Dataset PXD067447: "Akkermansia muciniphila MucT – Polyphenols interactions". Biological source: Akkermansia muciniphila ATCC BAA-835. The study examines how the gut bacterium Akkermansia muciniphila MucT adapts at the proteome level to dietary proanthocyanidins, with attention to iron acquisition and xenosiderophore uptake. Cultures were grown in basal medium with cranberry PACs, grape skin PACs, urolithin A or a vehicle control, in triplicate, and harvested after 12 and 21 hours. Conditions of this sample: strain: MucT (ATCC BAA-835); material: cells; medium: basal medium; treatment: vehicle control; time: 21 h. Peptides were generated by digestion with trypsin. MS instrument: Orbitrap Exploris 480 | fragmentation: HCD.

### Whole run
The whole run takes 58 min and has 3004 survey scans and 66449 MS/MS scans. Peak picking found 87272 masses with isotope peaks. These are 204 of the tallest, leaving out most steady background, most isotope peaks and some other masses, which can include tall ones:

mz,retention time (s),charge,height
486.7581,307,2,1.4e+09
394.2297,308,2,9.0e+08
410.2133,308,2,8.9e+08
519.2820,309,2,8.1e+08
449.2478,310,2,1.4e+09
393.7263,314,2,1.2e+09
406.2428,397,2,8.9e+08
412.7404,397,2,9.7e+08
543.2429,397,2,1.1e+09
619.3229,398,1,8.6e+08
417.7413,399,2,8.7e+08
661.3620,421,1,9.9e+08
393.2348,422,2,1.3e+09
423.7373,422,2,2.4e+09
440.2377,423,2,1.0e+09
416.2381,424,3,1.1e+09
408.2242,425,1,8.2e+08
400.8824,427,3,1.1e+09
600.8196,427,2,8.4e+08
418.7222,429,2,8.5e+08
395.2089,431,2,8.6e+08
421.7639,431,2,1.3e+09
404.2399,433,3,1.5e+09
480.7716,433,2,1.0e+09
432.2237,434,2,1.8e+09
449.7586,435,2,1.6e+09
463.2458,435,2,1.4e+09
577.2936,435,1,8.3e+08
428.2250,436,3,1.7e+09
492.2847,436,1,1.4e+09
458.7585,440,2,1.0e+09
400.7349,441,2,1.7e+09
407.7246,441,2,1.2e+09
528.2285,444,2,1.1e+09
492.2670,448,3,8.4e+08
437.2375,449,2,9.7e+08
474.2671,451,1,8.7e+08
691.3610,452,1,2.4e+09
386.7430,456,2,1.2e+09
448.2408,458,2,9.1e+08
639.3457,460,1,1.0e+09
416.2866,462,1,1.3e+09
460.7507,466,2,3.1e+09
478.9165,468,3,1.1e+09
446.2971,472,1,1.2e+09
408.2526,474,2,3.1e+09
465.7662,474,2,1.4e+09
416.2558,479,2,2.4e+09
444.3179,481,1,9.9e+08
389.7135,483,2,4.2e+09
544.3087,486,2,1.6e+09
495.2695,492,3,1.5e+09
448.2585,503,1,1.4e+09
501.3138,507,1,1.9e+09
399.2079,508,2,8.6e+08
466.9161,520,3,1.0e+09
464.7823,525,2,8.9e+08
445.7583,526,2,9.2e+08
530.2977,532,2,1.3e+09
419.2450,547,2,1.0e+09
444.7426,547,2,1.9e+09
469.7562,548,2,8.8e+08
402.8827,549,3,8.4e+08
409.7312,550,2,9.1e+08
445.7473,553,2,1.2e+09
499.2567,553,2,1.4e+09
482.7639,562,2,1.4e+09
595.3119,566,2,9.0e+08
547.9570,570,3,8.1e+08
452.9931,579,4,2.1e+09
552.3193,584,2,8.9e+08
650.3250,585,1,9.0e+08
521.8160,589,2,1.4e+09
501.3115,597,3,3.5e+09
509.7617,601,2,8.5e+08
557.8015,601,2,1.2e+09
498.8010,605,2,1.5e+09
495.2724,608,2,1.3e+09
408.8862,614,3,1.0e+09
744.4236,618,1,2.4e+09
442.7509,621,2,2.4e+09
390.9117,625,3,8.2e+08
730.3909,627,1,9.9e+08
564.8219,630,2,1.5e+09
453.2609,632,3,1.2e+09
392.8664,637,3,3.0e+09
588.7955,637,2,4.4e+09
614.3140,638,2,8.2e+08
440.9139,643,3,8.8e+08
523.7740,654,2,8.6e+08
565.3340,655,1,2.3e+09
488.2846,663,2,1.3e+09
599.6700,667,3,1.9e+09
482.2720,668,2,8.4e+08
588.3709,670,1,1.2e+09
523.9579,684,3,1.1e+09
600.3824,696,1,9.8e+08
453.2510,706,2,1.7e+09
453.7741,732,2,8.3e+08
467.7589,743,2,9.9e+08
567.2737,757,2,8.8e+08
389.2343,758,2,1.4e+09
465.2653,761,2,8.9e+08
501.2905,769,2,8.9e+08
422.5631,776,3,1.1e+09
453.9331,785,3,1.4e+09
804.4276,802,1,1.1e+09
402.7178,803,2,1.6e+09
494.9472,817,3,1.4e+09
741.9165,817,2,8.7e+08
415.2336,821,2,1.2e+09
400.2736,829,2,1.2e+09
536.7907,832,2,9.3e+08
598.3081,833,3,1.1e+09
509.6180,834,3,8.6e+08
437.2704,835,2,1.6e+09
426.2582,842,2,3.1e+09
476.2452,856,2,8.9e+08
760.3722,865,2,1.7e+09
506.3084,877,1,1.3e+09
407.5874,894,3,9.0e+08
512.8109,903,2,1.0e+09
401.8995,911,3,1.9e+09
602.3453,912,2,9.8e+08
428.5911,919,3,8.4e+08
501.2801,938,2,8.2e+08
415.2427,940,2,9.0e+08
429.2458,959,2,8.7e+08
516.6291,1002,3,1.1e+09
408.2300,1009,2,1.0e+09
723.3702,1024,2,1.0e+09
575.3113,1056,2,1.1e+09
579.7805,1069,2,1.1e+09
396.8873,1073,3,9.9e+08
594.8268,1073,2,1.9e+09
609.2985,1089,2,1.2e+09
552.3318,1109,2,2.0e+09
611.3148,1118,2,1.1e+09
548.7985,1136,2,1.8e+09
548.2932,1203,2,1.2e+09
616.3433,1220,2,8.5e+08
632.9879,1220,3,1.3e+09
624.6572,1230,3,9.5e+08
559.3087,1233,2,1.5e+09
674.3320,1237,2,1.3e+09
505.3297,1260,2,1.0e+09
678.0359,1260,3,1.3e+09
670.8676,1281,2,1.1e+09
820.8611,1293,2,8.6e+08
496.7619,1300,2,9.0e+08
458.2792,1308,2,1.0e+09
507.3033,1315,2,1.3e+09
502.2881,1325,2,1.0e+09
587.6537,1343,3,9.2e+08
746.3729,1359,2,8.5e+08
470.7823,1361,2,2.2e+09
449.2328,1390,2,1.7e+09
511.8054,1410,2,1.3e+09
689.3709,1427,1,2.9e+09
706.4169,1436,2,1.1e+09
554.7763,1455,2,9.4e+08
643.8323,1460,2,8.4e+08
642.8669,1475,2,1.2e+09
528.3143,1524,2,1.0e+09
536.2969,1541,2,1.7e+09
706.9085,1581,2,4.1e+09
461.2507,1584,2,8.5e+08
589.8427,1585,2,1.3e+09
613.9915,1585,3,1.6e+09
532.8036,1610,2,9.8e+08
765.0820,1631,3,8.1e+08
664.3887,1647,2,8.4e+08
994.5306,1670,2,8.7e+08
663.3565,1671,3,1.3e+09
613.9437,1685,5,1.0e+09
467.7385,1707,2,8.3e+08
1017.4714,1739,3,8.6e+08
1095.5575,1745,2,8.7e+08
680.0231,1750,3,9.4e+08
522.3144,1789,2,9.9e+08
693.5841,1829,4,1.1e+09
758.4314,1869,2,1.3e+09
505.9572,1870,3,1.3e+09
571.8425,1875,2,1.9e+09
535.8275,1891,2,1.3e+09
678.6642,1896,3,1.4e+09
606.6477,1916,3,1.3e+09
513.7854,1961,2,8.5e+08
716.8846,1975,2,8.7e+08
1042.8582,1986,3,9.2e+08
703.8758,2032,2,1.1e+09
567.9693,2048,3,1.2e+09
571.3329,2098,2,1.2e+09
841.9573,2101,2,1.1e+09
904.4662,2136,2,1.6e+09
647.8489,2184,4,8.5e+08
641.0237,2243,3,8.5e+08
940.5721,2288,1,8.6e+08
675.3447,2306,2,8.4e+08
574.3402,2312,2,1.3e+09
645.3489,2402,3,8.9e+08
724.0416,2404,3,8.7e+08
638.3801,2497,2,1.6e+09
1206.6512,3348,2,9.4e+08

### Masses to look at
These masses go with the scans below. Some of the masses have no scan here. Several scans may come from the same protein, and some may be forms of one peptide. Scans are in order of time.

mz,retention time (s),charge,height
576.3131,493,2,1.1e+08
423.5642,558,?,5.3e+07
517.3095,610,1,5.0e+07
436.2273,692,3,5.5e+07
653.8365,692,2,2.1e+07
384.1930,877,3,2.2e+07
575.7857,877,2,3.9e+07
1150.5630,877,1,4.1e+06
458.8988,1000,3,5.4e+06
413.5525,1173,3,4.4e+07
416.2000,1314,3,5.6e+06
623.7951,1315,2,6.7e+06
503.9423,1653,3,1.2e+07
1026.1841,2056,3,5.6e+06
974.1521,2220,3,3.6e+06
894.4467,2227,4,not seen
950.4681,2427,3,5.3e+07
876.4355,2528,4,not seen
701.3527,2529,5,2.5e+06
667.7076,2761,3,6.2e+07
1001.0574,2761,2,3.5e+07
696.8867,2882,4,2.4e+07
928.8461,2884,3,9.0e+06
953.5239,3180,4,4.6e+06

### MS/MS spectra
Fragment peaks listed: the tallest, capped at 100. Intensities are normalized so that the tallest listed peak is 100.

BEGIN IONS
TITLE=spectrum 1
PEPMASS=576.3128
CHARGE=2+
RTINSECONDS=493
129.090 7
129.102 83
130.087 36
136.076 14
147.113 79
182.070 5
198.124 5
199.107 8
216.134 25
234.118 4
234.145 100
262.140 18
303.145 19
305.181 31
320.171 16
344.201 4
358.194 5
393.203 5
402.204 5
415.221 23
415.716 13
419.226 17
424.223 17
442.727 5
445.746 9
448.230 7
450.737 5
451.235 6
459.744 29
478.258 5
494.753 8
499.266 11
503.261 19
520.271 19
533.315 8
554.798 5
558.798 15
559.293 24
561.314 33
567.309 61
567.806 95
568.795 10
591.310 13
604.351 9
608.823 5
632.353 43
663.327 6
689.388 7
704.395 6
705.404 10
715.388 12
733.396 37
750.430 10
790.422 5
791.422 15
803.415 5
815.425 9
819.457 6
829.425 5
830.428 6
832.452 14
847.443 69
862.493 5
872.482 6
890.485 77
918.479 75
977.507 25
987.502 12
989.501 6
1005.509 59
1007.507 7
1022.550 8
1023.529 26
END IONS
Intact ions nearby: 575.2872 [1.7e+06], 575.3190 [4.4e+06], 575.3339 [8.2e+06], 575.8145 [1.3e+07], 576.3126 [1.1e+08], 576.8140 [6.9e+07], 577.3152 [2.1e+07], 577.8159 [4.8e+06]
Top hit: YRQLATNASK
Certainty: 0.99
From: Dihydroxy-acid dehydratase (ilvD, B2UR52)
Peak assignments:
129.10	y1-H2O
130.09	y1-NH3
136.08	imm. Y
147.11	y1
216.13	y2-H2O
234.15	y2
303.15	b2-NH3
305.18	y3
320.17	b2
358.19	b6-H2O²⁺
415.22	b7-H2O²⁺
415.72	b7-NH3²⁺
419.23	y4
424.22	b7²⁺
448.23	b3
450.74	b8-H2O²⁺
451.24	b8-NH3²⁺
459.74	b8²⁺
503.26	b9²⁺
520.27	y5
533.32	a4
561.31	b4
567.31	prec-H2O²⁺
591.31	y6
632.35	b5
704.40	y7
705.40	a6
715.39	b6-H2O
733.40	b6
815.43	y8-NH3
829.43	b7-H2O
832.45	y8
847.44	b7
890.49	a8
918.48	b8
987.50	b9-H2O
1005.51	b9

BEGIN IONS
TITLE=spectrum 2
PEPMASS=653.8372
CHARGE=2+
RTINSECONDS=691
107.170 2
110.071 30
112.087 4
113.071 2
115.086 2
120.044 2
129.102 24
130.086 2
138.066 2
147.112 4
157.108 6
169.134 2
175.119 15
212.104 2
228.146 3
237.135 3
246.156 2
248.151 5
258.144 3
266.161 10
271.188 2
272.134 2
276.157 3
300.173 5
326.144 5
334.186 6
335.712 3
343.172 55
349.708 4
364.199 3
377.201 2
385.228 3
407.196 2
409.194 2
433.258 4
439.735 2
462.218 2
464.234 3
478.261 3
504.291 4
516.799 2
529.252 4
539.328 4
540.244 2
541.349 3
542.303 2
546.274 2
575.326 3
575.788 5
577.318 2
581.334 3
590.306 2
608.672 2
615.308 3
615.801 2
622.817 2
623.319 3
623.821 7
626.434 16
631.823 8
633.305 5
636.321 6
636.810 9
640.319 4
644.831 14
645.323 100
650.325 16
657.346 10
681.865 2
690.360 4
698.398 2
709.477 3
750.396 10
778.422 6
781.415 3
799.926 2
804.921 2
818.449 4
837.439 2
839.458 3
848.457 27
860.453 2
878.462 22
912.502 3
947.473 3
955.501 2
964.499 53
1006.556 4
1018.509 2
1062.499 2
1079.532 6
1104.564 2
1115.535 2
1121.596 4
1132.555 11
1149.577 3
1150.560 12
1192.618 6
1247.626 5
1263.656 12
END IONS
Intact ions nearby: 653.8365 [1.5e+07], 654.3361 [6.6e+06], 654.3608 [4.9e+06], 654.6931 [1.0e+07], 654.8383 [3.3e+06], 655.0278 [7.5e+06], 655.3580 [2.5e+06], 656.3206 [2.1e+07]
Top hit: RADWKPTYNR
Certainty: 0.99
From: Dihydroxy-acid dehydratase (ilvD, B2UR52)
Peak assignments:
112.09	imm. R-NH3
157.11	y1-H2O
175.12	y1
228.15	b2
272.13	y2-NH3
326.14	b3-NH3
343.17	b3
529.25	b4
575.79	y9²⁺
633.31	y5-NH3
640.32	b5-NH3
644.83	prec-H2O²⁺
645.32	prec-NH3²⁺
650.33	y5
657.35	b5
778.42	y6
837.44	b7-H2O
947.47	y7-NH3
964.50	y7
1018.51	b8
1062.50	y8-NH3
1079.53	y8
1104.56	a9
1115.54	b9-NH3
1132.56	b9
1150.56	y9
Further peaks fit a co-eluting peptide: HKPVHVAADKPGFLSTEK [z=3] - y1 147.11, b2 266.16, y2 276.16, y3 377.20, y4 464.23, y5 577.32, y8 878.46, y9 1006.56, y11 1192.62, y12 1263.66

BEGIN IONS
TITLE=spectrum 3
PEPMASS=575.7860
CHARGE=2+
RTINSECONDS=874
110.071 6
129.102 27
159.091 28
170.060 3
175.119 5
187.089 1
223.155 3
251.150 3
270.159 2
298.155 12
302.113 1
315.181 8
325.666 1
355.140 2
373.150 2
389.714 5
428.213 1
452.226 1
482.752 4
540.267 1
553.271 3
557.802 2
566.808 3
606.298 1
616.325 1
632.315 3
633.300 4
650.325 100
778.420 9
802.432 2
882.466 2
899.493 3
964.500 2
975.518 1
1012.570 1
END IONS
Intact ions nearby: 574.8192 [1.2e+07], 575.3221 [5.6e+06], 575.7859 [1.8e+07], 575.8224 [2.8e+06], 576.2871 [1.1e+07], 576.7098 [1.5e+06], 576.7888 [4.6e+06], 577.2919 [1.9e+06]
Compared with scan 2, the neutral mass is about 156.10 Da lighter. Shared peaks include that scan's y1, y5, y6 and y7. Shifted by that mass: that scan's b4 to 373.15 (b3 here).
Top hit: ADWKPTYNR
Certainty: 0.99
From: Dihydroxy-acid dehydratase (ilvD, B2UR52)
Peak assignments:
159.09	imm. W
175.12	y1
302.11	internal DW
315.18	internal WK
325.67	y5²⁺
355.14	b3-H2O
373.15	b3
389.71	y6²⁺
452.23	y3
482.75	y7²⁺
540.27	y8²⁺
553.27	y4
632.32	y5-H2O
633.30	y5-NH3
650.33	y5
778.42	y6
964.50	y7

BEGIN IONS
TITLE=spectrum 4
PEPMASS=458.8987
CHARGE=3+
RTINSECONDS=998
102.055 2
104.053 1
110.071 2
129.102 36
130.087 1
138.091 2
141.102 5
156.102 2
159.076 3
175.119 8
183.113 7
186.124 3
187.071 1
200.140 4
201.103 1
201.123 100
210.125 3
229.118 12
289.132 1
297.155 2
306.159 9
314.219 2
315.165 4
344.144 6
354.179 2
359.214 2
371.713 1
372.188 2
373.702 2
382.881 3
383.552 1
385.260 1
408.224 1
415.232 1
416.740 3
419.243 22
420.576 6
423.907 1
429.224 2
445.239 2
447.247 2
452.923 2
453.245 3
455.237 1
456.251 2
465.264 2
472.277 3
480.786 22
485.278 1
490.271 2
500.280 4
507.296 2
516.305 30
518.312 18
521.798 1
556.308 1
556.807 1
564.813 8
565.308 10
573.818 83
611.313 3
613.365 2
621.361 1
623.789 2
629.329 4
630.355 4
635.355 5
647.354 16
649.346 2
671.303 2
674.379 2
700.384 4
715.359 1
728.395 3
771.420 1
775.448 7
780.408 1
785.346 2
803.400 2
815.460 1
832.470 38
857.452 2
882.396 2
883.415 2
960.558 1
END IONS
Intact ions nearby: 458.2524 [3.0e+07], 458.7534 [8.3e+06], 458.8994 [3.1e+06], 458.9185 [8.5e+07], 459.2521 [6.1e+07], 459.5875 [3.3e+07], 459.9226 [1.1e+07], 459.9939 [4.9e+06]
Top hit: KAGVHPNMMSFR
Certainty: 0.60
From: Dihydroxy-acid dehydratase (ilvD, B2UR52), if the peptide is right
Peak assignments:
104.05	imm. M
110.07	imm. H
175.12	y1
183.11	b2-NH3
200.14	b2
623.79	y11²⁺
671.30	y5
785.35	y6
882.40	y7
Further peaks fit a co-eluting peptide: DLDAKGKEVLMR [z=3] - b2 229.12, y2 306.16, b3 344.14, y3 419.24, y4 518.31, y5 647.35, b7 728.40, y6 775.45, y7 832.47

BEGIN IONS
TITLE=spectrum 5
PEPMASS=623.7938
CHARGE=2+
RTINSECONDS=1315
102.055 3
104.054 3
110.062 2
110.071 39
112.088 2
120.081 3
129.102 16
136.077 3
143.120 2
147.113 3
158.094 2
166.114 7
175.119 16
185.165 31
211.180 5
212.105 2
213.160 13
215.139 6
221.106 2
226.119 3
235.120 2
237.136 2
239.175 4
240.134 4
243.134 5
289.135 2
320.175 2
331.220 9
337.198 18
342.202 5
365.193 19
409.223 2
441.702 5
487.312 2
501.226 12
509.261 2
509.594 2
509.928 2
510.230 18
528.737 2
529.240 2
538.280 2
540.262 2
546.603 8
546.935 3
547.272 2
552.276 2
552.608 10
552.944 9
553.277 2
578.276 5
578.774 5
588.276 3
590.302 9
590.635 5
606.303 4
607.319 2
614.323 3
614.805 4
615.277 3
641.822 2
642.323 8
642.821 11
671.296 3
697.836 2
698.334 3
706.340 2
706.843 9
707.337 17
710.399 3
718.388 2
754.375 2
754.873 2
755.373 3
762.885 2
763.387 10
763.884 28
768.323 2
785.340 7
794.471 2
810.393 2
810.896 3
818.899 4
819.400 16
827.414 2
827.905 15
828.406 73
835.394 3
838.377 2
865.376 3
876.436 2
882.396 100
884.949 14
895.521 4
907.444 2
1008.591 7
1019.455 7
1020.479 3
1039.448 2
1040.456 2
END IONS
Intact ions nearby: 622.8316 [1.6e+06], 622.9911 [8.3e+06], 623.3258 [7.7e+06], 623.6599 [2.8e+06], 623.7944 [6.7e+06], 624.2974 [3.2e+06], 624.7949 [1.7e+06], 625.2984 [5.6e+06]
Top hit: AGVHPNMMSFR
Certainty: 0.99
From: Dihydroxy-acid dehydratase (ilvD, B2UR52)
Peak assignments:
104.05	imm. M
110.07	imm. H
112.09	imm. R-NH3
120.08	imm. F
158.09	y1-NH3
175.12	y1
337.20	a4
365.19	b4
409.22	y3
441.70	y7²⁺
501.23	y8-H2O²⁺
510.23	y8²⁺
540.26	y4
588.28	y10²⁺
615.28	prec-NH3²⁺
671.30	y5
707.34	b7
768.32	y6-NH3
785.34	y6
838.38	b8
865.38	y7-NH3
882.40	y7
1019.46	y8

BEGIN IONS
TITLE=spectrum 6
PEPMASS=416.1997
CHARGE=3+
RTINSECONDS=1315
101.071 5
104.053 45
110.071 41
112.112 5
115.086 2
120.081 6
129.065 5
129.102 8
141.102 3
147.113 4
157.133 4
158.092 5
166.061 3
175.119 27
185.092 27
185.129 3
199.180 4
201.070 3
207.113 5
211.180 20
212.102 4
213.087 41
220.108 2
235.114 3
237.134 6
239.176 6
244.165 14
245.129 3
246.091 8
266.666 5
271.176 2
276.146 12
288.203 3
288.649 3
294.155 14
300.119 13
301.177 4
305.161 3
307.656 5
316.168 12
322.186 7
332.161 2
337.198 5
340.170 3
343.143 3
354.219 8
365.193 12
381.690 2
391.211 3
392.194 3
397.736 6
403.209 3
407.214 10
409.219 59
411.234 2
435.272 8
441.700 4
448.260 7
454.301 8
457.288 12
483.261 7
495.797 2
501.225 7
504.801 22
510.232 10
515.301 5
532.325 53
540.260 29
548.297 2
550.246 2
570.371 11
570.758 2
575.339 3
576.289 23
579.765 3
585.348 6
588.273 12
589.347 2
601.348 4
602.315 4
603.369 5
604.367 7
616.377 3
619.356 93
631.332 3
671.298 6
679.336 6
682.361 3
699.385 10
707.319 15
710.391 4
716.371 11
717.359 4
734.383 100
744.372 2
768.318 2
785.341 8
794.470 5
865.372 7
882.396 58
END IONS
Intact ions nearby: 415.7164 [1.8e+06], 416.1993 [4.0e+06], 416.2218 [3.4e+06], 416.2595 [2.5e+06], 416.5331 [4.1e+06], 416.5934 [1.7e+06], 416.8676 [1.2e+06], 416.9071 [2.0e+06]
The same neutral mass as scan 5, at another charge and at about the same time. The peaks in common include that scan's y3, y4, y5, y6, y7, y7²⁺, y8²⁺ and y10²⁺.
Top hit: AGVHPNMMSFR
Certainty: 0.99
From: Dihydroxy-acid dehydratase (ilvD, B2UR52)
Peak assignments:
101.07	a2
104.05	imm. M
110.07	imm. H
120.08	imm. F
129.07	b2
158.09	y1-NH3
175.12	y1
288.65	b6²⁺
294.16	internal GVH
305.16	y2-NH3
322.19	y2
337.20	a4
343.14	internal PNM
365.19	b4
391.21	y3-H2O
392.19	y3-NH3
409.22	y3
441.70	y7²⁺
501.23	y8-H2O²⁺
510.23	y8²⁺
540.26	y4
548.30	a6
576.29	b6
579.77	y10-NH3²⁺
588.27	y10²⁺
671.30	y5
768.32	y6-NH3
785.34	y6
865.37	y7-NH3
882.40	y7

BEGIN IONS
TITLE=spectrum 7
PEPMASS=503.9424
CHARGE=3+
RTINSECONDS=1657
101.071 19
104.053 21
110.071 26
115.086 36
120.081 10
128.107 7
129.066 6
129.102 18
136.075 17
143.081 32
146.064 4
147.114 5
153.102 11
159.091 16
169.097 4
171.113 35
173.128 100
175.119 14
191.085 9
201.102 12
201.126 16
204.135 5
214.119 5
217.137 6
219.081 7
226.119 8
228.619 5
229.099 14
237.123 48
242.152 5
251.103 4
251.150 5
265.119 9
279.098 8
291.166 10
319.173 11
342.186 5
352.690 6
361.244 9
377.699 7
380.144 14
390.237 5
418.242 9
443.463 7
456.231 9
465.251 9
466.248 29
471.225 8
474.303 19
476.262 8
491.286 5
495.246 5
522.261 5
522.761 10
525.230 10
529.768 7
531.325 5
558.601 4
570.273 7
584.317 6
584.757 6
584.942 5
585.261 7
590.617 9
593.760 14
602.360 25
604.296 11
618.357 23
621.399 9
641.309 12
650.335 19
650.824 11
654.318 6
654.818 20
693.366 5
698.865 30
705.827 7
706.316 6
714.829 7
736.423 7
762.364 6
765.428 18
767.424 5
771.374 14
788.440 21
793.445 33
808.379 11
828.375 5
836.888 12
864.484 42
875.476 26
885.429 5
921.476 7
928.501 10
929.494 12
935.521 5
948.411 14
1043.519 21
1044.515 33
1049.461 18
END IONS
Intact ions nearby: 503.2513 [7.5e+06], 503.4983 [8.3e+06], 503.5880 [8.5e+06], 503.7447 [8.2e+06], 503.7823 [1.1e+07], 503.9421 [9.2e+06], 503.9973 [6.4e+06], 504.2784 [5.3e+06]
Top hit: IPGALHLDAMTVSGK
Certainty: 0.90
From: Dihydroxy-acid dehydratase (ilvD, B2UR52)
Peak assignments:
104.05	imm. M
110.07	imm. H
129.10	y1-H2O
147.11	y1
204.14	y2
291.17	y3
390.24	y4
466.25	y14³⁺
491.29	y5
529.77	y10²⁺
650.34	y13²⁺
693.37	y7
698.87	y14²⁺
808.38	y8
921.48	y9
Further peaks fit a co-eluting peptide: LGAPMIELHTGCFANHSGR [z=4] - b2 171.11, y1 175.12, b3 242.15, y3 319.17, y4 456.23, y5 570.27, y6 641.31, y9 948.41, y10 1049.46

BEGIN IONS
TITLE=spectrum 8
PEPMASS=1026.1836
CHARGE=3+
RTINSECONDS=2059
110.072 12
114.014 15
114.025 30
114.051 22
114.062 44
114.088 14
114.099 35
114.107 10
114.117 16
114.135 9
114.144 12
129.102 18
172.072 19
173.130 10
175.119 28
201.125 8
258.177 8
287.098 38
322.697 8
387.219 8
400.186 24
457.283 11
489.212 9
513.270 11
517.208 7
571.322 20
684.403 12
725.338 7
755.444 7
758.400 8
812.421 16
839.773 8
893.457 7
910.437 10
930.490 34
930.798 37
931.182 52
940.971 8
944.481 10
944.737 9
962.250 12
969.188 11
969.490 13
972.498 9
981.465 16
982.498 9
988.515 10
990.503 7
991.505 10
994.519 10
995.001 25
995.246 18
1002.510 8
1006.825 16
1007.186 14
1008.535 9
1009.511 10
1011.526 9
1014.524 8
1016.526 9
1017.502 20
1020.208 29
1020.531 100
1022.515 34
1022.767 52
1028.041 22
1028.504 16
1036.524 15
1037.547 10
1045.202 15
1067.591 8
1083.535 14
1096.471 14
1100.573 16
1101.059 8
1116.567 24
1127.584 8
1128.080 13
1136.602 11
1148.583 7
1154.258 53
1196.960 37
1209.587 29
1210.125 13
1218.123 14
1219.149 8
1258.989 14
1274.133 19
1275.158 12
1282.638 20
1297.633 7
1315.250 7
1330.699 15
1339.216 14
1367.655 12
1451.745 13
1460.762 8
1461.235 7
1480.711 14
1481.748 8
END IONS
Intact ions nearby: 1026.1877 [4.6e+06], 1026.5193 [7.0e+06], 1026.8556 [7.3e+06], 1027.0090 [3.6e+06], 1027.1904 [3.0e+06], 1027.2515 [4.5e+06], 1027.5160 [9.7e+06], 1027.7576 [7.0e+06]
Top hit: NGDIIEYSIPDRTLNVC(+71.04)LSEEEIARR
Certainty: 0.65
From: Dihydroxy-acid dehydratase (ilvD, B2UR52), if the peptide is right
Peak assignments:
172.07	b2
175.12	y1
258.18	y4²⁺
287.10	b3
322.70	y5²⁺
387.22	y6²⁺
400.19	b4
513.27	b5
930.49	y15²⁺
1036.52	y17²⁺
1127.58	y19-H2O²⁺
1128.08	y19-NH3²⁺
1136.60	y19²⁺
1209.59	y20-NH3²⁺
1218.12	y20²⁺
1274.13	y21-NH3²⁺
1282.64	y21²⁺
1451.75	b25²⁺
1481.75	y25²⁺

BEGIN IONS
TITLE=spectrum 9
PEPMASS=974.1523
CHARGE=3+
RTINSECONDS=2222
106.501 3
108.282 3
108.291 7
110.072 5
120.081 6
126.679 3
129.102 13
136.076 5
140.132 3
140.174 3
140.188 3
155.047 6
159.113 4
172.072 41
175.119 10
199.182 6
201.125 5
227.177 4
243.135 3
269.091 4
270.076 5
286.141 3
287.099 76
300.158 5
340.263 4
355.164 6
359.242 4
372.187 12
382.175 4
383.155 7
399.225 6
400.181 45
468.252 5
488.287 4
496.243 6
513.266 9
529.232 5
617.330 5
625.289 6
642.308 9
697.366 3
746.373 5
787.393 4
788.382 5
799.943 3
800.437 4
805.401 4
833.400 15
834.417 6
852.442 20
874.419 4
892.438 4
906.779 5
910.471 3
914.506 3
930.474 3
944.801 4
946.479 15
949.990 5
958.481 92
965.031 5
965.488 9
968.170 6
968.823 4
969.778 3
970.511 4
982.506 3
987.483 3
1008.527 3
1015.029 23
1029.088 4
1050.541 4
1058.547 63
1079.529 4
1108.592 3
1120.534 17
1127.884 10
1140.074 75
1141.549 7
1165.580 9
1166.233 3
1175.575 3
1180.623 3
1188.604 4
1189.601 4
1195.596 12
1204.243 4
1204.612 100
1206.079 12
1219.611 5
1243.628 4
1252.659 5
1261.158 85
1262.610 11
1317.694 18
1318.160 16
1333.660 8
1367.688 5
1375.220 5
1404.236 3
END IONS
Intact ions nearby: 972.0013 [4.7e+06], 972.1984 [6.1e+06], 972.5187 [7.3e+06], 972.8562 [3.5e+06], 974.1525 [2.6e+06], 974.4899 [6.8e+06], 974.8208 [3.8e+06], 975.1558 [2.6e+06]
Top hit: NGDIIEYSIPDRTLNVC(+71.04)LSEEEIAR
Certainty: 0.90
From: Dihydroxy-acid dehydratase (ilvD, B2UR52)
Peak assignments:
136.08	imm. Y
155.05	b2-NH3
172.07	b2
175.12	y1
199.18	internal II-CO
201.13	internal SI
227.18	internal II
243.14	internal IE
269.09	b3-H2O
270.08	b3-NH3
286.14	internal GDI
287.10	b3
300.16	y5-H2O²⁺
359.24	y3
372.19	a4
382.18	b4-H2O
383.16	b4-NH3
399.23	internal GDII
400.18	b4
488.29	y4
496.24	b5-NH3
513.27	b5
617.33	y5
625.29	b6-NH3
642.31	b6
697.37	internal PDRTLN
746.37	y6
833.40	y7
852.44	y14²⁺
892.44	b16-NH3²⁺
946.48	y8
958.48	y16²⁺
987.48	b9-H2O
1015.03	y17²⁺
1058.55	y18²⁺
1079.53	b19-NH3²⁺
1120.53	y9
1140.07	y19²⁺
1195.60	y20-H2O²⁺
1204.61	y20²⁺
1219.61	y10
1261.16	y21²⁺
1317.69	y22²⁺
1333.66	y11

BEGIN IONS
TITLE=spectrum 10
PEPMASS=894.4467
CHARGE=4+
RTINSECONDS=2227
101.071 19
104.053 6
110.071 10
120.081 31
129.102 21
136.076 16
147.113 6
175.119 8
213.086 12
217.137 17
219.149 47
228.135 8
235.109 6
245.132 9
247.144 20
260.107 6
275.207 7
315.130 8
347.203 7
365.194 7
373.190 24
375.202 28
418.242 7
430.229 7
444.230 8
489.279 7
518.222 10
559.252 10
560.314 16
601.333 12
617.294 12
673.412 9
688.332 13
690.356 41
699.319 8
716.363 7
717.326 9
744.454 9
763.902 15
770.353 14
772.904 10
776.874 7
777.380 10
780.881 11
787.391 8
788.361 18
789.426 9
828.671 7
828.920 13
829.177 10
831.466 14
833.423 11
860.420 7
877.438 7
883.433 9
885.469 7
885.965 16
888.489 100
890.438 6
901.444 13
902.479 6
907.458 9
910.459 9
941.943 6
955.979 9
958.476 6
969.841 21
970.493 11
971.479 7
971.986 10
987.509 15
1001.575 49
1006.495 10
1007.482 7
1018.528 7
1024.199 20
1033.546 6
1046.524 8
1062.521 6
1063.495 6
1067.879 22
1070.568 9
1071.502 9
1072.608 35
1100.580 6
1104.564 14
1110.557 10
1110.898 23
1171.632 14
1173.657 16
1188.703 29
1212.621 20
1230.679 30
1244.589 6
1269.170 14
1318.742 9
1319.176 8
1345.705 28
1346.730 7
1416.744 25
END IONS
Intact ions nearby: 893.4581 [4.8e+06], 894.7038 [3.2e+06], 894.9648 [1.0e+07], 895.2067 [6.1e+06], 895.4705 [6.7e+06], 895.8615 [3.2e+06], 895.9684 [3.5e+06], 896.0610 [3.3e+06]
Top hit: AGVHPDMMSFRGPAVIFESQEEAC(+71.04)EGILAGKVK
Certainty: 0.30
From: Dihydroxy-acid dehydratase (ilvD, B2UR52) (or a close relative), if the peptide is right
Peak assignments:
101.07	a2
104.05	imm. M
110.07	imm. H
120.08	imm. F
129.10	y1-H2O
147.11	y1
228.14	b3
365.19	b4
430.23	y12³⁺
444.23	b5-H2O
559.25	b6-H2O
777.38	b15²⁺
907.46	b17²⁺
971.99	b18²⁺
1006.50	b19-H2O²⁺

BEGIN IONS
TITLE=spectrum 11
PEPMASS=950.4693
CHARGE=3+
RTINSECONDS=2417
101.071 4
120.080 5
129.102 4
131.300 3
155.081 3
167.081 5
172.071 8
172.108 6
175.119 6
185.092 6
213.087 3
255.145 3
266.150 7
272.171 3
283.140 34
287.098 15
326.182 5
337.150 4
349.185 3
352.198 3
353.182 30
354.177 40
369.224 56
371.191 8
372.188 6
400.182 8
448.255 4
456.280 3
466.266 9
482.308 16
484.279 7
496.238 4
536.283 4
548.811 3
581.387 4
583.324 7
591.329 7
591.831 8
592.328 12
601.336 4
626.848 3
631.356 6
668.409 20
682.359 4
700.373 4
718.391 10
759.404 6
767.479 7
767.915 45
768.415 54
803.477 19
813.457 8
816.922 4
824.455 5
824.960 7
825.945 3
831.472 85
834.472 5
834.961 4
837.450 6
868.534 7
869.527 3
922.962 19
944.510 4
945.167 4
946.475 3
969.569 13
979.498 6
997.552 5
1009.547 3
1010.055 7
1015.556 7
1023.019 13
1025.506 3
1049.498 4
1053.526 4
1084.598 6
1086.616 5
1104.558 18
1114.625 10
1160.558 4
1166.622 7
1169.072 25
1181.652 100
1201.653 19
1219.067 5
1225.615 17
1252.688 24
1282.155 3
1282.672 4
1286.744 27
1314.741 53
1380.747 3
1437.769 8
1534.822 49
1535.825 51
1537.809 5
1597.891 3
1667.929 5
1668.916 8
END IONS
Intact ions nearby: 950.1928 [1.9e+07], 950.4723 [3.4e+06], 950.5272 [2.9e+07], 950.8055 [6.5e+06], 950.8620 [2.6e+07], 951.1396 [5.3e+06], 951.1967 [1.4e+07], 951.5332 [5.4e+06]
Compared with scan 9, the neutral mass is about 71.05 Da lighter. Recurring here: that scan's b2, b3, b4, y1 and y8. Shifted by that mass, divided by the ion's charge: scan 9's y9 to 1049.50, y14²⁺ to 816.92, y16²⁺ to 922.96, y17²⁺ to 979.50, y18²⁺ to 1023.02.
Top hit: NGDIIEYSIPDRTLNVCLSEEEIAR
Certainty: 0.90
From: Dihydroxy-acid dehydratase (ilvD, B2UR52)
Peak assignments:
172.07	b2
175.12	y1
287.10	b3
372.19	a4
400.18	b4
496.24	b5-NH3
816.92	y14²⁺
922.96	y16²⁺
946.48	y8
979.50	y17²⁺
1023.02	y18²⁺
1049.50	y9
1104.56	y19²⁺
1160.56	y20-NH3²⁺
1169.07	y20²⁺
1225.62	y21²⁺
1282.16	y22²⁺
Further peaks fit a co-eluting peptide: LRDVFSIPSVSLPGQAPDTTVSVLPPR [z=3] - y2 272.17, y3 369.22, y4 482.31, b5 631.36, y6 668.41, b6 718.39, y7 767.48, b7 831.47, y9 969.57, b9 1015.56, y10 1084.60, b10 1114.63, y11 1181.65, b11 1201.65, y12 1252.69, b12 1314.74, y13 1380.75, y14 1437.77, y15 1534.82

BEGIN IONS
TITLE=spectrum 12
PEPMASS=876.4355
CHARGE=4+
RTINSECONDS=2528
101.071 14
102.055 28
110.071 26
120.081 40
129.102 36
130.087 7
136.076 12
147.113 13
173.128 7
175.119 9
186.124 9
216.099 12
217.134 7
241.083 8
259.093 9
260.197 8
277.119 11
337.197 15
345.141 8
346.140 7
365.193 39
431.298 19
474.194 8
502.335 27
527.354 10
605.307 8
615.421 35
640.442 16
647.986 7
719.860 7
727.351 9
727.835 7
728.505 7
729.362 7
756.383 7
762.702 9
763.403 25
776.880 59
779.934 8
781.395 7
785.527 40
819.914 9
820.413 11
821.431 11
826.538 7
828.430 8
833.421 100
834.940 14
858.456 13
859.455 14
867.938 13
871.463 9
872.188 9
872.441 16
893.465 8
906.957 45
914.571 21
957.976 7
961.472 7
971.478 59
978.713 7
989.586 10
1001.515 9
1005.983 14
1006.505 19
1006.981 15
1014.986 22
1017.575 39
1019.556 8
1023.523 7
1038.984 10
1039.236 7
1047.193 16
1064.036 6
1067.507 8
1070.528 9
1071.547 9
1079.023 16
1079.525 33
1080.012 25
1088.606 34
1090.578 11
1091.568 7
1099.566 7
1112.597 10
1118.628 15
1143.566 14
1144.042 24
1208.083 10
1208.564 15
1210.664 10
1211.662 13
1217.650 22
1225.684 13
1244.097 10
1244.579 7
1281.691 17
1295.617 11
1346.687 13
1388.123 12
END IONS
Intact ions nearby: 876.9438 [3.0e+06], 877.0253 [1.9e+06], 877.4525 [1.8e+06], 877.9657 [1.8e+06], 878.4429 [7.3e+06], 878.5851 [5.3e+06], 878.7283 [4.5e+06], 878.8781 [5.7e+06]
Top hit: AGVHPNMMSFRGPAVIFESQEEACEGILAGKVK
Certainty: 0.99
From: Dihydroxy-acid dehydratase (ilvD, B2UR52)
Peak assignments:
101.07	a2
102.06	imm. E
110.07	imm. H
120.08	imm. F
129.10	y1-H2O
130.09	y1-NH3
147.11	y1
186.12	internal GK
216.10	internal SQ
241.08	internal EE-H2O
259.09	internal EE
277.12	internal FE
337.20	a4
345.14	internal ESQ
365.19	b4
431.30	y4
502.34	y5
615.42	y6
647.99	b18³⁺
727.35	b14²⁺
728.51	y7
729.36	y14-NH3²⁺
762.70	b21³⁺
776.88	b15²⁺
781.40	y15²⁺
785.53	y8
833.42	b16²⁺
872.19	prec-NH3⁴⁺
872.44	prec-NH3⁴⁺ M+1
906.96	b17²⁺
914.57	y9
971.48	b18²⁺
1005.98	b19-H2O²⁺
1014.99	b19²⁺
1017.58	y10
1079.02	b20²⁺
1079.53	b20²⁺ M+1
1088.61	y11
1217.65	y12
1346.69	y13
1388.12	b26²⁺

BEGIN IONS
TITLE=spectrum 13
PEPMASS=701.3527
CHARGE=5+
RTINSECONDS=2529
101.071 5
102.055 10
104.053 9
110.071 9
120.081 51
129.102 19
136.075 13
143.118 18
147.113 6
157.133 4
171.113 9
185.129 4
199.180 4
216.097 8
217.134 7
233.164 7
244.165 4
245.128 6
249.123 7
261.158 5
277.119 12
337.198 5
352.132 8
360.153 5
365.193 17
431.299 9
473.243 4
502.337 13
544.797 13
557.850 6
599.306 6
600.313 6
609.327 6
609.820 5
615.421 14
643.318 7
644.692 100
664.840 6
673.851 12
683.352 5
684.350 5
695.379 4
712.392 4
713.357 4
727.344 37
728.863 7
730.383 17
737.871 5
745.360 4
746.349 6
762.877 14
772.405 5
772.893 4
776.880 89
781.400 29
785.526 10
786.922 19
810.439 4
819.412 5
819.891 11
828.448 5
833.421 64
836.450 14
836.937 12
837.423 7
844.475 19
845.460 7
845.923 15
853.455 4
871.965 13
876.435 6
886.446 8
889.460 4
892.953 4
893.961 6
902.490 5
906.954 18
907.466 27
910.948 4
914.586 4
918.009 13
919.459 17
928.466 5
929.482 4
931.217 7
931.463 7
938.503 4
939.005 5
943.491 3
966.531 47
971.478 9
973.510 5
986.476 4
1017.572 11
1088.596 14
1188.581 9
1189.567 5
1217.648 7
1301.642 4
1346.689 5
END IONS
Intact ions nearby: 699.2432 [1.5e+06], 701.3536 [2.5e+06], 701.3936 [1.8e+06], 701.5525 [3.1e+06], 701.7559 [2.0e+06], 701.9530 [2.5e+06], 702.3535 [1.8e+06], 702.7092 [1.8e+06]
The same neutral mass as scan 12, at another charge and at about the same time. The peaks in common include scan 12's y5, y6, y8, y10, y11, y12, y13 and y15²⁺.
Top hit: AGVHPNMMSFRGPAVIFESQEEACEGILAGKVK
Certainty: 0.99
From: Dihydroxy-acid dehydratase (ilvD, B2UR52)
Peak assignments:
101.07	a2
102.06	imm. E
104.05	imm. M
110.07	imm. H
120.08	imm. F
129.10	y1-H2O
143.12	internal AV-CO
147.11	y1
157.13	internal LA-CO
171.11	internal AV
185.13	internal LA
216.10	internal SQ
233.16	internal IF-CO
249.12	internal FE-CO
261.16	internal IF
277.12	internal FE
337.20	a4
365.19	b4
431.30	y4
502.34	y5
609.33	y12²⁺
615.42	y6
664.84	y13-H2O²⁺
673.85	y13²⁺
727.34	b14²⁺
728.86	y14-H2O²⁺
737.87	y14²⁺
772.41	y15-H2O²⁺
772.89	y15-NH3²⁺
776.88	b15²⁺
781.40	y15²⁺
785.53	y8
833.42	b16²⁺
845.92	y16²⁺
876.44	prec⁴⁺
906.95	b17²⁺
910.95	y17-NH3²⁺
919.46	y17²⁺
971.48	b18²⁺
1017.57	y10
1088.60	y11
1217.65	y12
1346.69	y13

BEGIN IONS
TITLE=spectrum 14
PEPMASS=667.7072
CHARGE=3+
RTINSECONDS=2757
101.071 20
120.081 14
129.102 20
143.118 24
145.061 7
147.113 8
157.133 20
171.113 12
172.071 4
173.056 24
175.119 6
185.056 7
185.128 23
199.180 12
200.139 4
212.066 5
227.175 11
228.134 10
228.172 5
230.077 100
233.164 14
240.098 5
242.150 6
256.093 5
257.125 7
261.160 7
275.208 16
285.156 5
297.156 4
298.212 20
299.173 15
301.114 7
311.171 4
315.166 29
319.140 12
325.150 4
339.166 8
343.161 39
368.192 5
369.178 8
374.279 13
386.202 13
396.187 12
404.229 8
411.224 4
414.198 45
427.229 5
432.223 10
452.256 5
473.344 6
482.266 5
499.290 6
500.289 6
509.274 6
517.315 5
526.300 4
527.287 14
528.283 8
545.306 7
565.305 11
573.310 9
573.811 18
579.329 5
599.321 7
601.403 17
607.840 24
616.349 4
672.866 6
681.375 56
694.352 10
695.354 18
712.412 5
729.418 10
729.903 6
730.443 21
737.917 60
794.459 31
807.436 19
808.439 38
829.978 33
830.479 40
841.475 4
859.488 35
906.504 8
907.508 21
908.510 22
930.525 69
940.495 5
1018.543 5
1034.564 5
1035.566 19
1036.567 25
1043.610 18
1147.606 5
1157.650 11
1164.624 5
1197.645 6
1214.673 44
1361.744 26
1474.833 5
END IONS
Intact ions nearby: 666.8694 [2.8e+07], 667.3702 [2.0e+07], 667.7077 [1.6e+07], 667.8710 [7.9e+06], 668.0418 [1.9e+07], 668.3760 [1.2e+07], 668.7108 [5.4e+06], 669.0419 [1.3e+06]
Top hit: DGGLAILFGNLAEEGAVVKK
Certainty: 0.99
From: Dihydroxy-acid dehydratase (ilvD, B2UR52)
Peak assignments:
120.08	imm. F
129.10	y1-H2O
145.06	a2
147.11	y1
157.13	internal LA-CO
172.07	internal GN
173.06	b2
185.13	internal LA
199.18	internal IL-CO
200.14	internal NL-CO
212.07	b3-H2O
227.18	internal IL
228.13	internal NL
228.17	internal VK
230.08	b3
233.16	internal LF-CO
242.15	internal GLA
261.16	internal LF
275.21	y2
285.16	internal GNL
298.21	internal LAI
315.17	a4
319.14	internal FGN
325.15	b4-H2O
343.16	b4
374.28	y3
386.20	a5
396.19	b5-H2O
414.20	b5
432.22	internal LFGN
473.34	y4
499.29	a6
509.27	b6-H2O
527.29	b6
579.33	y11²⁺
601.40	y6
607.84	y12²⁺
672.87	y13-NH3²⁺
681.38	y13²⁺
730.44	y7
737.92	y14²⁺
794.46	y15²⁺
829.98	y16²⁺
830.48	y16²⁺ M+1
841.48	y8-H2O
859.49	y8
930.53	y9
940.50	b10-H2O
1043.61	y10
1157.65	y11
1197.65	y12-NH3
1214.67	y12
1361.74	y13
1474.83	y14
Further peaks fit a co-eluting peptide: GLQQVIENYLR [z=2] - b2 171.11, y1 175.12, b3 299.17, b4 427.23, b5 526.30, y4 565.31, y5 694.35, y6 807.44, y7 906.50, y8 1034.56

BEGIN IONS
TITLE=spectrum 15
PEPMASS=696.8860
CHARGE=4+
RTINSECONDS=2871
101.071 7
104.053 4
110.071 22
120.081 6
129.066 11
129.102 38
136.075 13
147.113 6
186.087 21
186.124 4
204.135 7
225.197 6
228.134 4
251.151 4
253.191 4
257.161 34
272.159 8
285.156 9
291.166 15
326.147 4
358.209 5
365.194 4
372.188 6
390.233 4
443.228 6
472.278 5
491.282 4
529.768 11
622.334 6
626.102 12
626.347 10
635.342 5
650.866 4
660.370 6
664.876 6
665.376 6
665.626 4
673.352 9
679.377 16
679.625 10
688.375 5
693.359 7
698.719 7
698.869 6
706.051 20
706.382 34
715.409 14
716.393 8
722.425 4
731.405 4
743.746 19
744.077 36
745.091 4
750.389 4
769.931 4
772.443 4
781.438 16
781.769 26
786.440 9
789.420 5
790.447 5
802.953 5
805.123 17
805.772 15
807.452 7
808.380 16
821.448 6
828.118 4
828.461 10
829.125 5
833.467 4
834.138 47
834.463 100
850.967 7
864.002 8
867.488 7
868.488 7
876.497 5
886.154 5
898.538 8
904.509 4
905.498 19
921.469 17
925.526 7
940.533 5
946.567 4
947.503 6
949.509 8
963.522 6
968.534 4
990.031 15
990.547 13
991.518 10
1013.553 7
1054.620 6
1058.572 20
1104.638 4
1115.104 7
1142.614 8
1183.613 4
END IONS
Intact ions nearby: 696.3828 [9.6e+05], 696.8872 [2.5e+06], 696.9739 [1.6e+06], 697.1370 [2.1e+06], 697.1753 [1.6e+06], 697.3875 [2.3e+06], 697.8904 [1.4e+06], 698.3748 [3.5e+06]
Relative to scan 7, the neutral mass is about 1274.71 Da heavier. The peaks in common include that scan's y3, y4, y5, y7, y8, y9, y10²⁺ and y14²⁺.
Top hit: AGGVSAIIHEIARIPGALHLDAMTVSGK
Certainty: 0.99
From: Dihydroxy-acid dehydratase (ilvD, B2UR52)
Peak assignments:
101.07	a2
104.05	imm. M
110.07	imm. H
129.07	b2
129.10	y1-H2O
147.11	y1
186.09	b3
186.12	y2-H2O
204.14	y2
257.16	a4
272.16	internal SAI
285.16	b4
291.17	y3
372.19	b5
390.23	y4
443.23	b6
491.28	y5
529.77	y10²⁺
622.33	y6
660.37	y19³⁺
664.88	y26⁴⁺
693.36	y7
698.87	y14²⁺
706.05	y20³⁺
706.38	y20³⁺ M+1
743.75	y21³⁺
744.08	y21³⁺ M+1
781.44	y22³⁺
781.77	y22³⁺ M+1
805.12	y23³⁺
807.45	b17²⁺
808.38	y8
833.47	y16²⁺
834.14	y24³⁺
864.00	b18²⁺
886.15	y26³⁺
921.47	y9
925.53	y18²⁺
990.03	y19²⁺
1058.57	y20²⁺
1115.10	y21²⁺

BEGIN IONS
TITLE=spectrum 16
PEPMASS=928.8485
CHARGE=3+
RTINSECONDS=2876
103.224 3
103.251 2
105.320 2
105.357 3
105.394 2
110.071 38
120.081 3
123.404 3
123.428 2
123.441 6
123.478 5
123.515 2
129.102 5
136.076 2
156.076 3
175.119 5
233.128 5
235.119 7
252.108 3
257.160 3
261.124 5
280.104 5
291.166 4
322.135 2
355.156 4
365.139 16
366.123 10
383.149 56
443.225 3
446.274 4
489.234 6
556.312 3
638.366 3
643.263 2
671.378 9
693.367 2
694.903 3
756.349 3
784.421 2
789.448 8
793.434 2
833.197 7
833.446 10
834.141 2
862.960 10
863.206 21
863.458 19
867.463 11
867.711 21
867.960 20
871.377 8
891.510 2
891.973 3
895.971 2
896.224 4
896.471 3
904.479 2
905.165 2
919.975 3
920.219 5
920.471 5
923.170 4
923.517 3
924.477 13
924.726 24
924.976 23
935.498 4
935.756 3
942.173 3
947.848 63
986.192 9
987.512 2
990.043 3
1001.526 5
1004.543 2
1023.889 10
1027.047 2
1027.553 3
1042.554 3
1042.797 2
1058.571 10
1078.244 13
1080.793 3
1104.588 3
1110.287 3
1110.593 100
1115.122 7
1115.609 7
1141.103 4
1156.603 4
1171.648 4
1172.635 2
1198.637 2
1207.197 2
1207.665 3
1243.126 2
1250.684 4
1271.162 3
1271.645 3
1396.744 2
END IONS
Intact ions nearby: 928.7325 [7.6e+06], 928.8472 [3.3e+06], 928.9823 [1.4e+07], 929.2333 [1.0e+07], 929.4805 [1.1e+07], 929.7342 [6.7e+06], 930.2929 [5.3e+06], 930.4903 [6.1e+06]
The same neutral mass as scan 15, in a different charge state and at about the same time. Shared peaks include scan 15's b6, y3, y7, y19²⁺, y20²⁺ and y21²⁺.
Top hit: AGGVSAIIHEIARIPGALHLDAMTVSGK
Certainty: 0.90
From: Dihydroxy-acid dehydratase (ilvD, B2UR52)
Peak assignments:
110.07	imm. H
129.10	y1-H2O
291.17	y3
443.23	b6
556.31	b7
638.37	b13²⁺
693.37	y7
694.90	b14²⁺
833.45	y16²⁺
905.17	y27³⁺
923.17	prec-NH3³⁺
923.52	b19-H2O²⁺
935.50	b10
990.04	y19²⁺
1058.57	y20²⁺
1115.12	y21²⁺
1171.65	y22²⁺
1198.64	y23-NH3²⁺
1207.20	y23²⁺
1250.68	y24²⁺
1396.74	y14

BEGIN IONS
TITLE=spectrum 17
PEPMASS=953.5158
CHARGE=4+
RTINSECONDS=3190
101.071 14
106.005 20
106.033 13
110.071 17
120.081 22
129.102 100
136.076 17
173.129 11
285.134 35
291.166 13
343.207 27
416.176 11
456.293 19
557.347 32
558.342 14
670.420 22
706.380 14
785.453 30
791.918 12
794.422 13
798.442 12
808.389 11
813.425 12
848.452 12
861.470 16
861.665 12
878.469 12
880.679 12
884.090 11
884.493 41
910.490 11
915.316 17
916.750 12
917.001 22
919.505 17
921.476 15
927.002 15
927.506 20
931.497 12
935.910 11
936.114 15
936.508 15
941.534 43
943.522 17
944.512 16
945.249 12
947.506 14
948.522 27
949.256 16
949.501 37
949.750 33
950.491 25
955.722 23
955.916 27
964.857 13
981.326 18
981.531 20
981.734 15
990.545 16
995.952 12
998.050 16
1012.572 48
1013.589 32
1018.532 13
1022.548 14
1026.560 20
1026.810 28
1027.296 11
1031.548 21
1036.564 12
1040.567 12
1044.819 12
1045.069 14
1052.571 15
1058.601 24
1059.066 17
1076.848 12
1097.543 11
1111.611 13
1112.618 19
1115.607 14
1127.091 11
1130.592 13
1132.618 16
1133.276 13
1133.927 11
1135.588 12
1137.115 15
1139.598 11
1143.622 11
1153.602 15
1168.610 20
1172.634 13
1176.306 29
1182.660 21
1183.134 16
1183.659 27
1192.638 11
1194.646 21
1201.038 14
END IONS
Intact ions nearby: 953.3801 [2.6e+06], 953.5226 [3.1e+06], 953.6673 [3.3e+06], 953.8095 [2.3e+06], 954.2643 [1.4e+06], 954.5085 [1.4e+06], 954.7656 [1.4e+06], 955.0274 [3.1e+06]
Against scan 15, this peptide measures about 1026.52 Da heavier. The peaks in common include that scan's y3, y8 and y9. Moved by the same mass, divided by the ion's charge: scan 15's y24³⁺ to 1176.31 (y34³⁺ here).
Top hit: FHMQDVLRAGGVSAIIHEIARIPGALHLDAMTVSGK
Certainty: 0.60
From: Dihydroxy-acid dehydratase (ilvD, B2UR52), if the peptide is right
Peak assignments:
101.07	imm. Q
110.07	imm. H
120.08	imm. F
129.10	y1-H2O
285.13	b2
291.17	y3
416.18	b3
791.92	b15²⁺
808.39	y8
848.45	b16²⁺
916.75	y35⁴⁺
917.00	b17²⁺
921.48	y9
949.26	prec-NH3⁴⁺
949.50	prec-NH3⁴⁺ M+1
949.75	prec-NH3⁴⁺ M+2
981.53	y19-NH3²⁺
1132.62	y33³⁺
1153.60	y11-H2O
1176.31	y34³⁺

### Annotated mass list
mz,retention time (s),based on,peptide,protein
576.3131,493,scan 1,YRQLATNASK,ilvD
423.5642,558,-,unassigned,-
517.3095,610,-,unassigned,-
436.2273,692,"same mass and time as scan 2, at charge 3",RADWKPTYNR,ilvD
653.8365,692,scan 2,RADWKPTYNR,ilvD
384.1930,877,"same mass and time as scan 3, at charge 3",ADWKPTYNR,ilvD
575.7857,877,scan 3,ADWKPTYNR,ilvD
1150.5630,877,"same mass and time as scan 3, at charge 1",ADWKPTYNR,ilvD
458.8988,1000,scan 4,KAGVHPNMMSFR (uncertain),"ilvD, if the peptide is right"
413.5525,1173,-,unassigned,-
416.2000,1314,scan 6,AGVHPNMMSFR,ilvD
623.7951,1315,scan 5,AGVHPNMMSFR,ilvD
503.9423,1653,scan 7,IPGALHLDAMTVSGK,ilvD
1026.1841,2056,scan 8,NGDIIEYSIPDRTLNVC(+71.04)LSEEEIARR (uncertain),"ilvD, if the peptide is right"
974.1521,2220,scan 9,NGDIIEYSIPDRTLNVC(+71.04)LSEEEIAR,ilvD
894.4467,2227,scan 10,AGVHPDMMSFRGPAVIFESQEEAC(+71.04)EGILAGKVK (only a guess),"ilvD (or a close relative), if the peptide is right"
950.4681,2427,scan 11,NGDIIEYSIPDRTLNVCLSEEEIAR,ilvD
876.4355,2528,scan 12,AGVHPNMMSFRGPAVIFESQEEACEGILAGKVK,ilvD
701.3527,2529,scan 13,AGVHPNMMSFRGPAVIFESQEEACEGILAGKVK,ilvD
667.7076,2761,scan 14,DGGLAILFGNLAEEGAVVKK,ilvD
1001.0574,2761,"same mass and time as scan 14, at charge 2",DGGLAILFGNLAEEGAVVKK,ilvD
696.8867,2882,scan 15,AGGVSAIIHEIARIPGALHLDAMTVSGK,ilvD
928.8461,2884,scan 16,AGGVSAIIHEIARIPGALHLDAMTVSGK,ilvD
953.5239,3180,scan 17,FHMQDVLRAGGVSAIIHEIARIPGALHLDAMTVSGK (uncertain),"ilvD, if the peptide is right"

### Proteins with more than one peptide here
- Scans 1, 2, 3, 5, 6, 7, 9, 11, 12, 13, 14, 15 and 16: 9 peptides of Dihydroxy-acid dehydratase (ilvD, B2UR52). These scans cover residues 319-346, 373-425, 497-521, 523-532 and 541-550 of its 558 residues. Scans 4, 8, 10 and 17 may belong here too.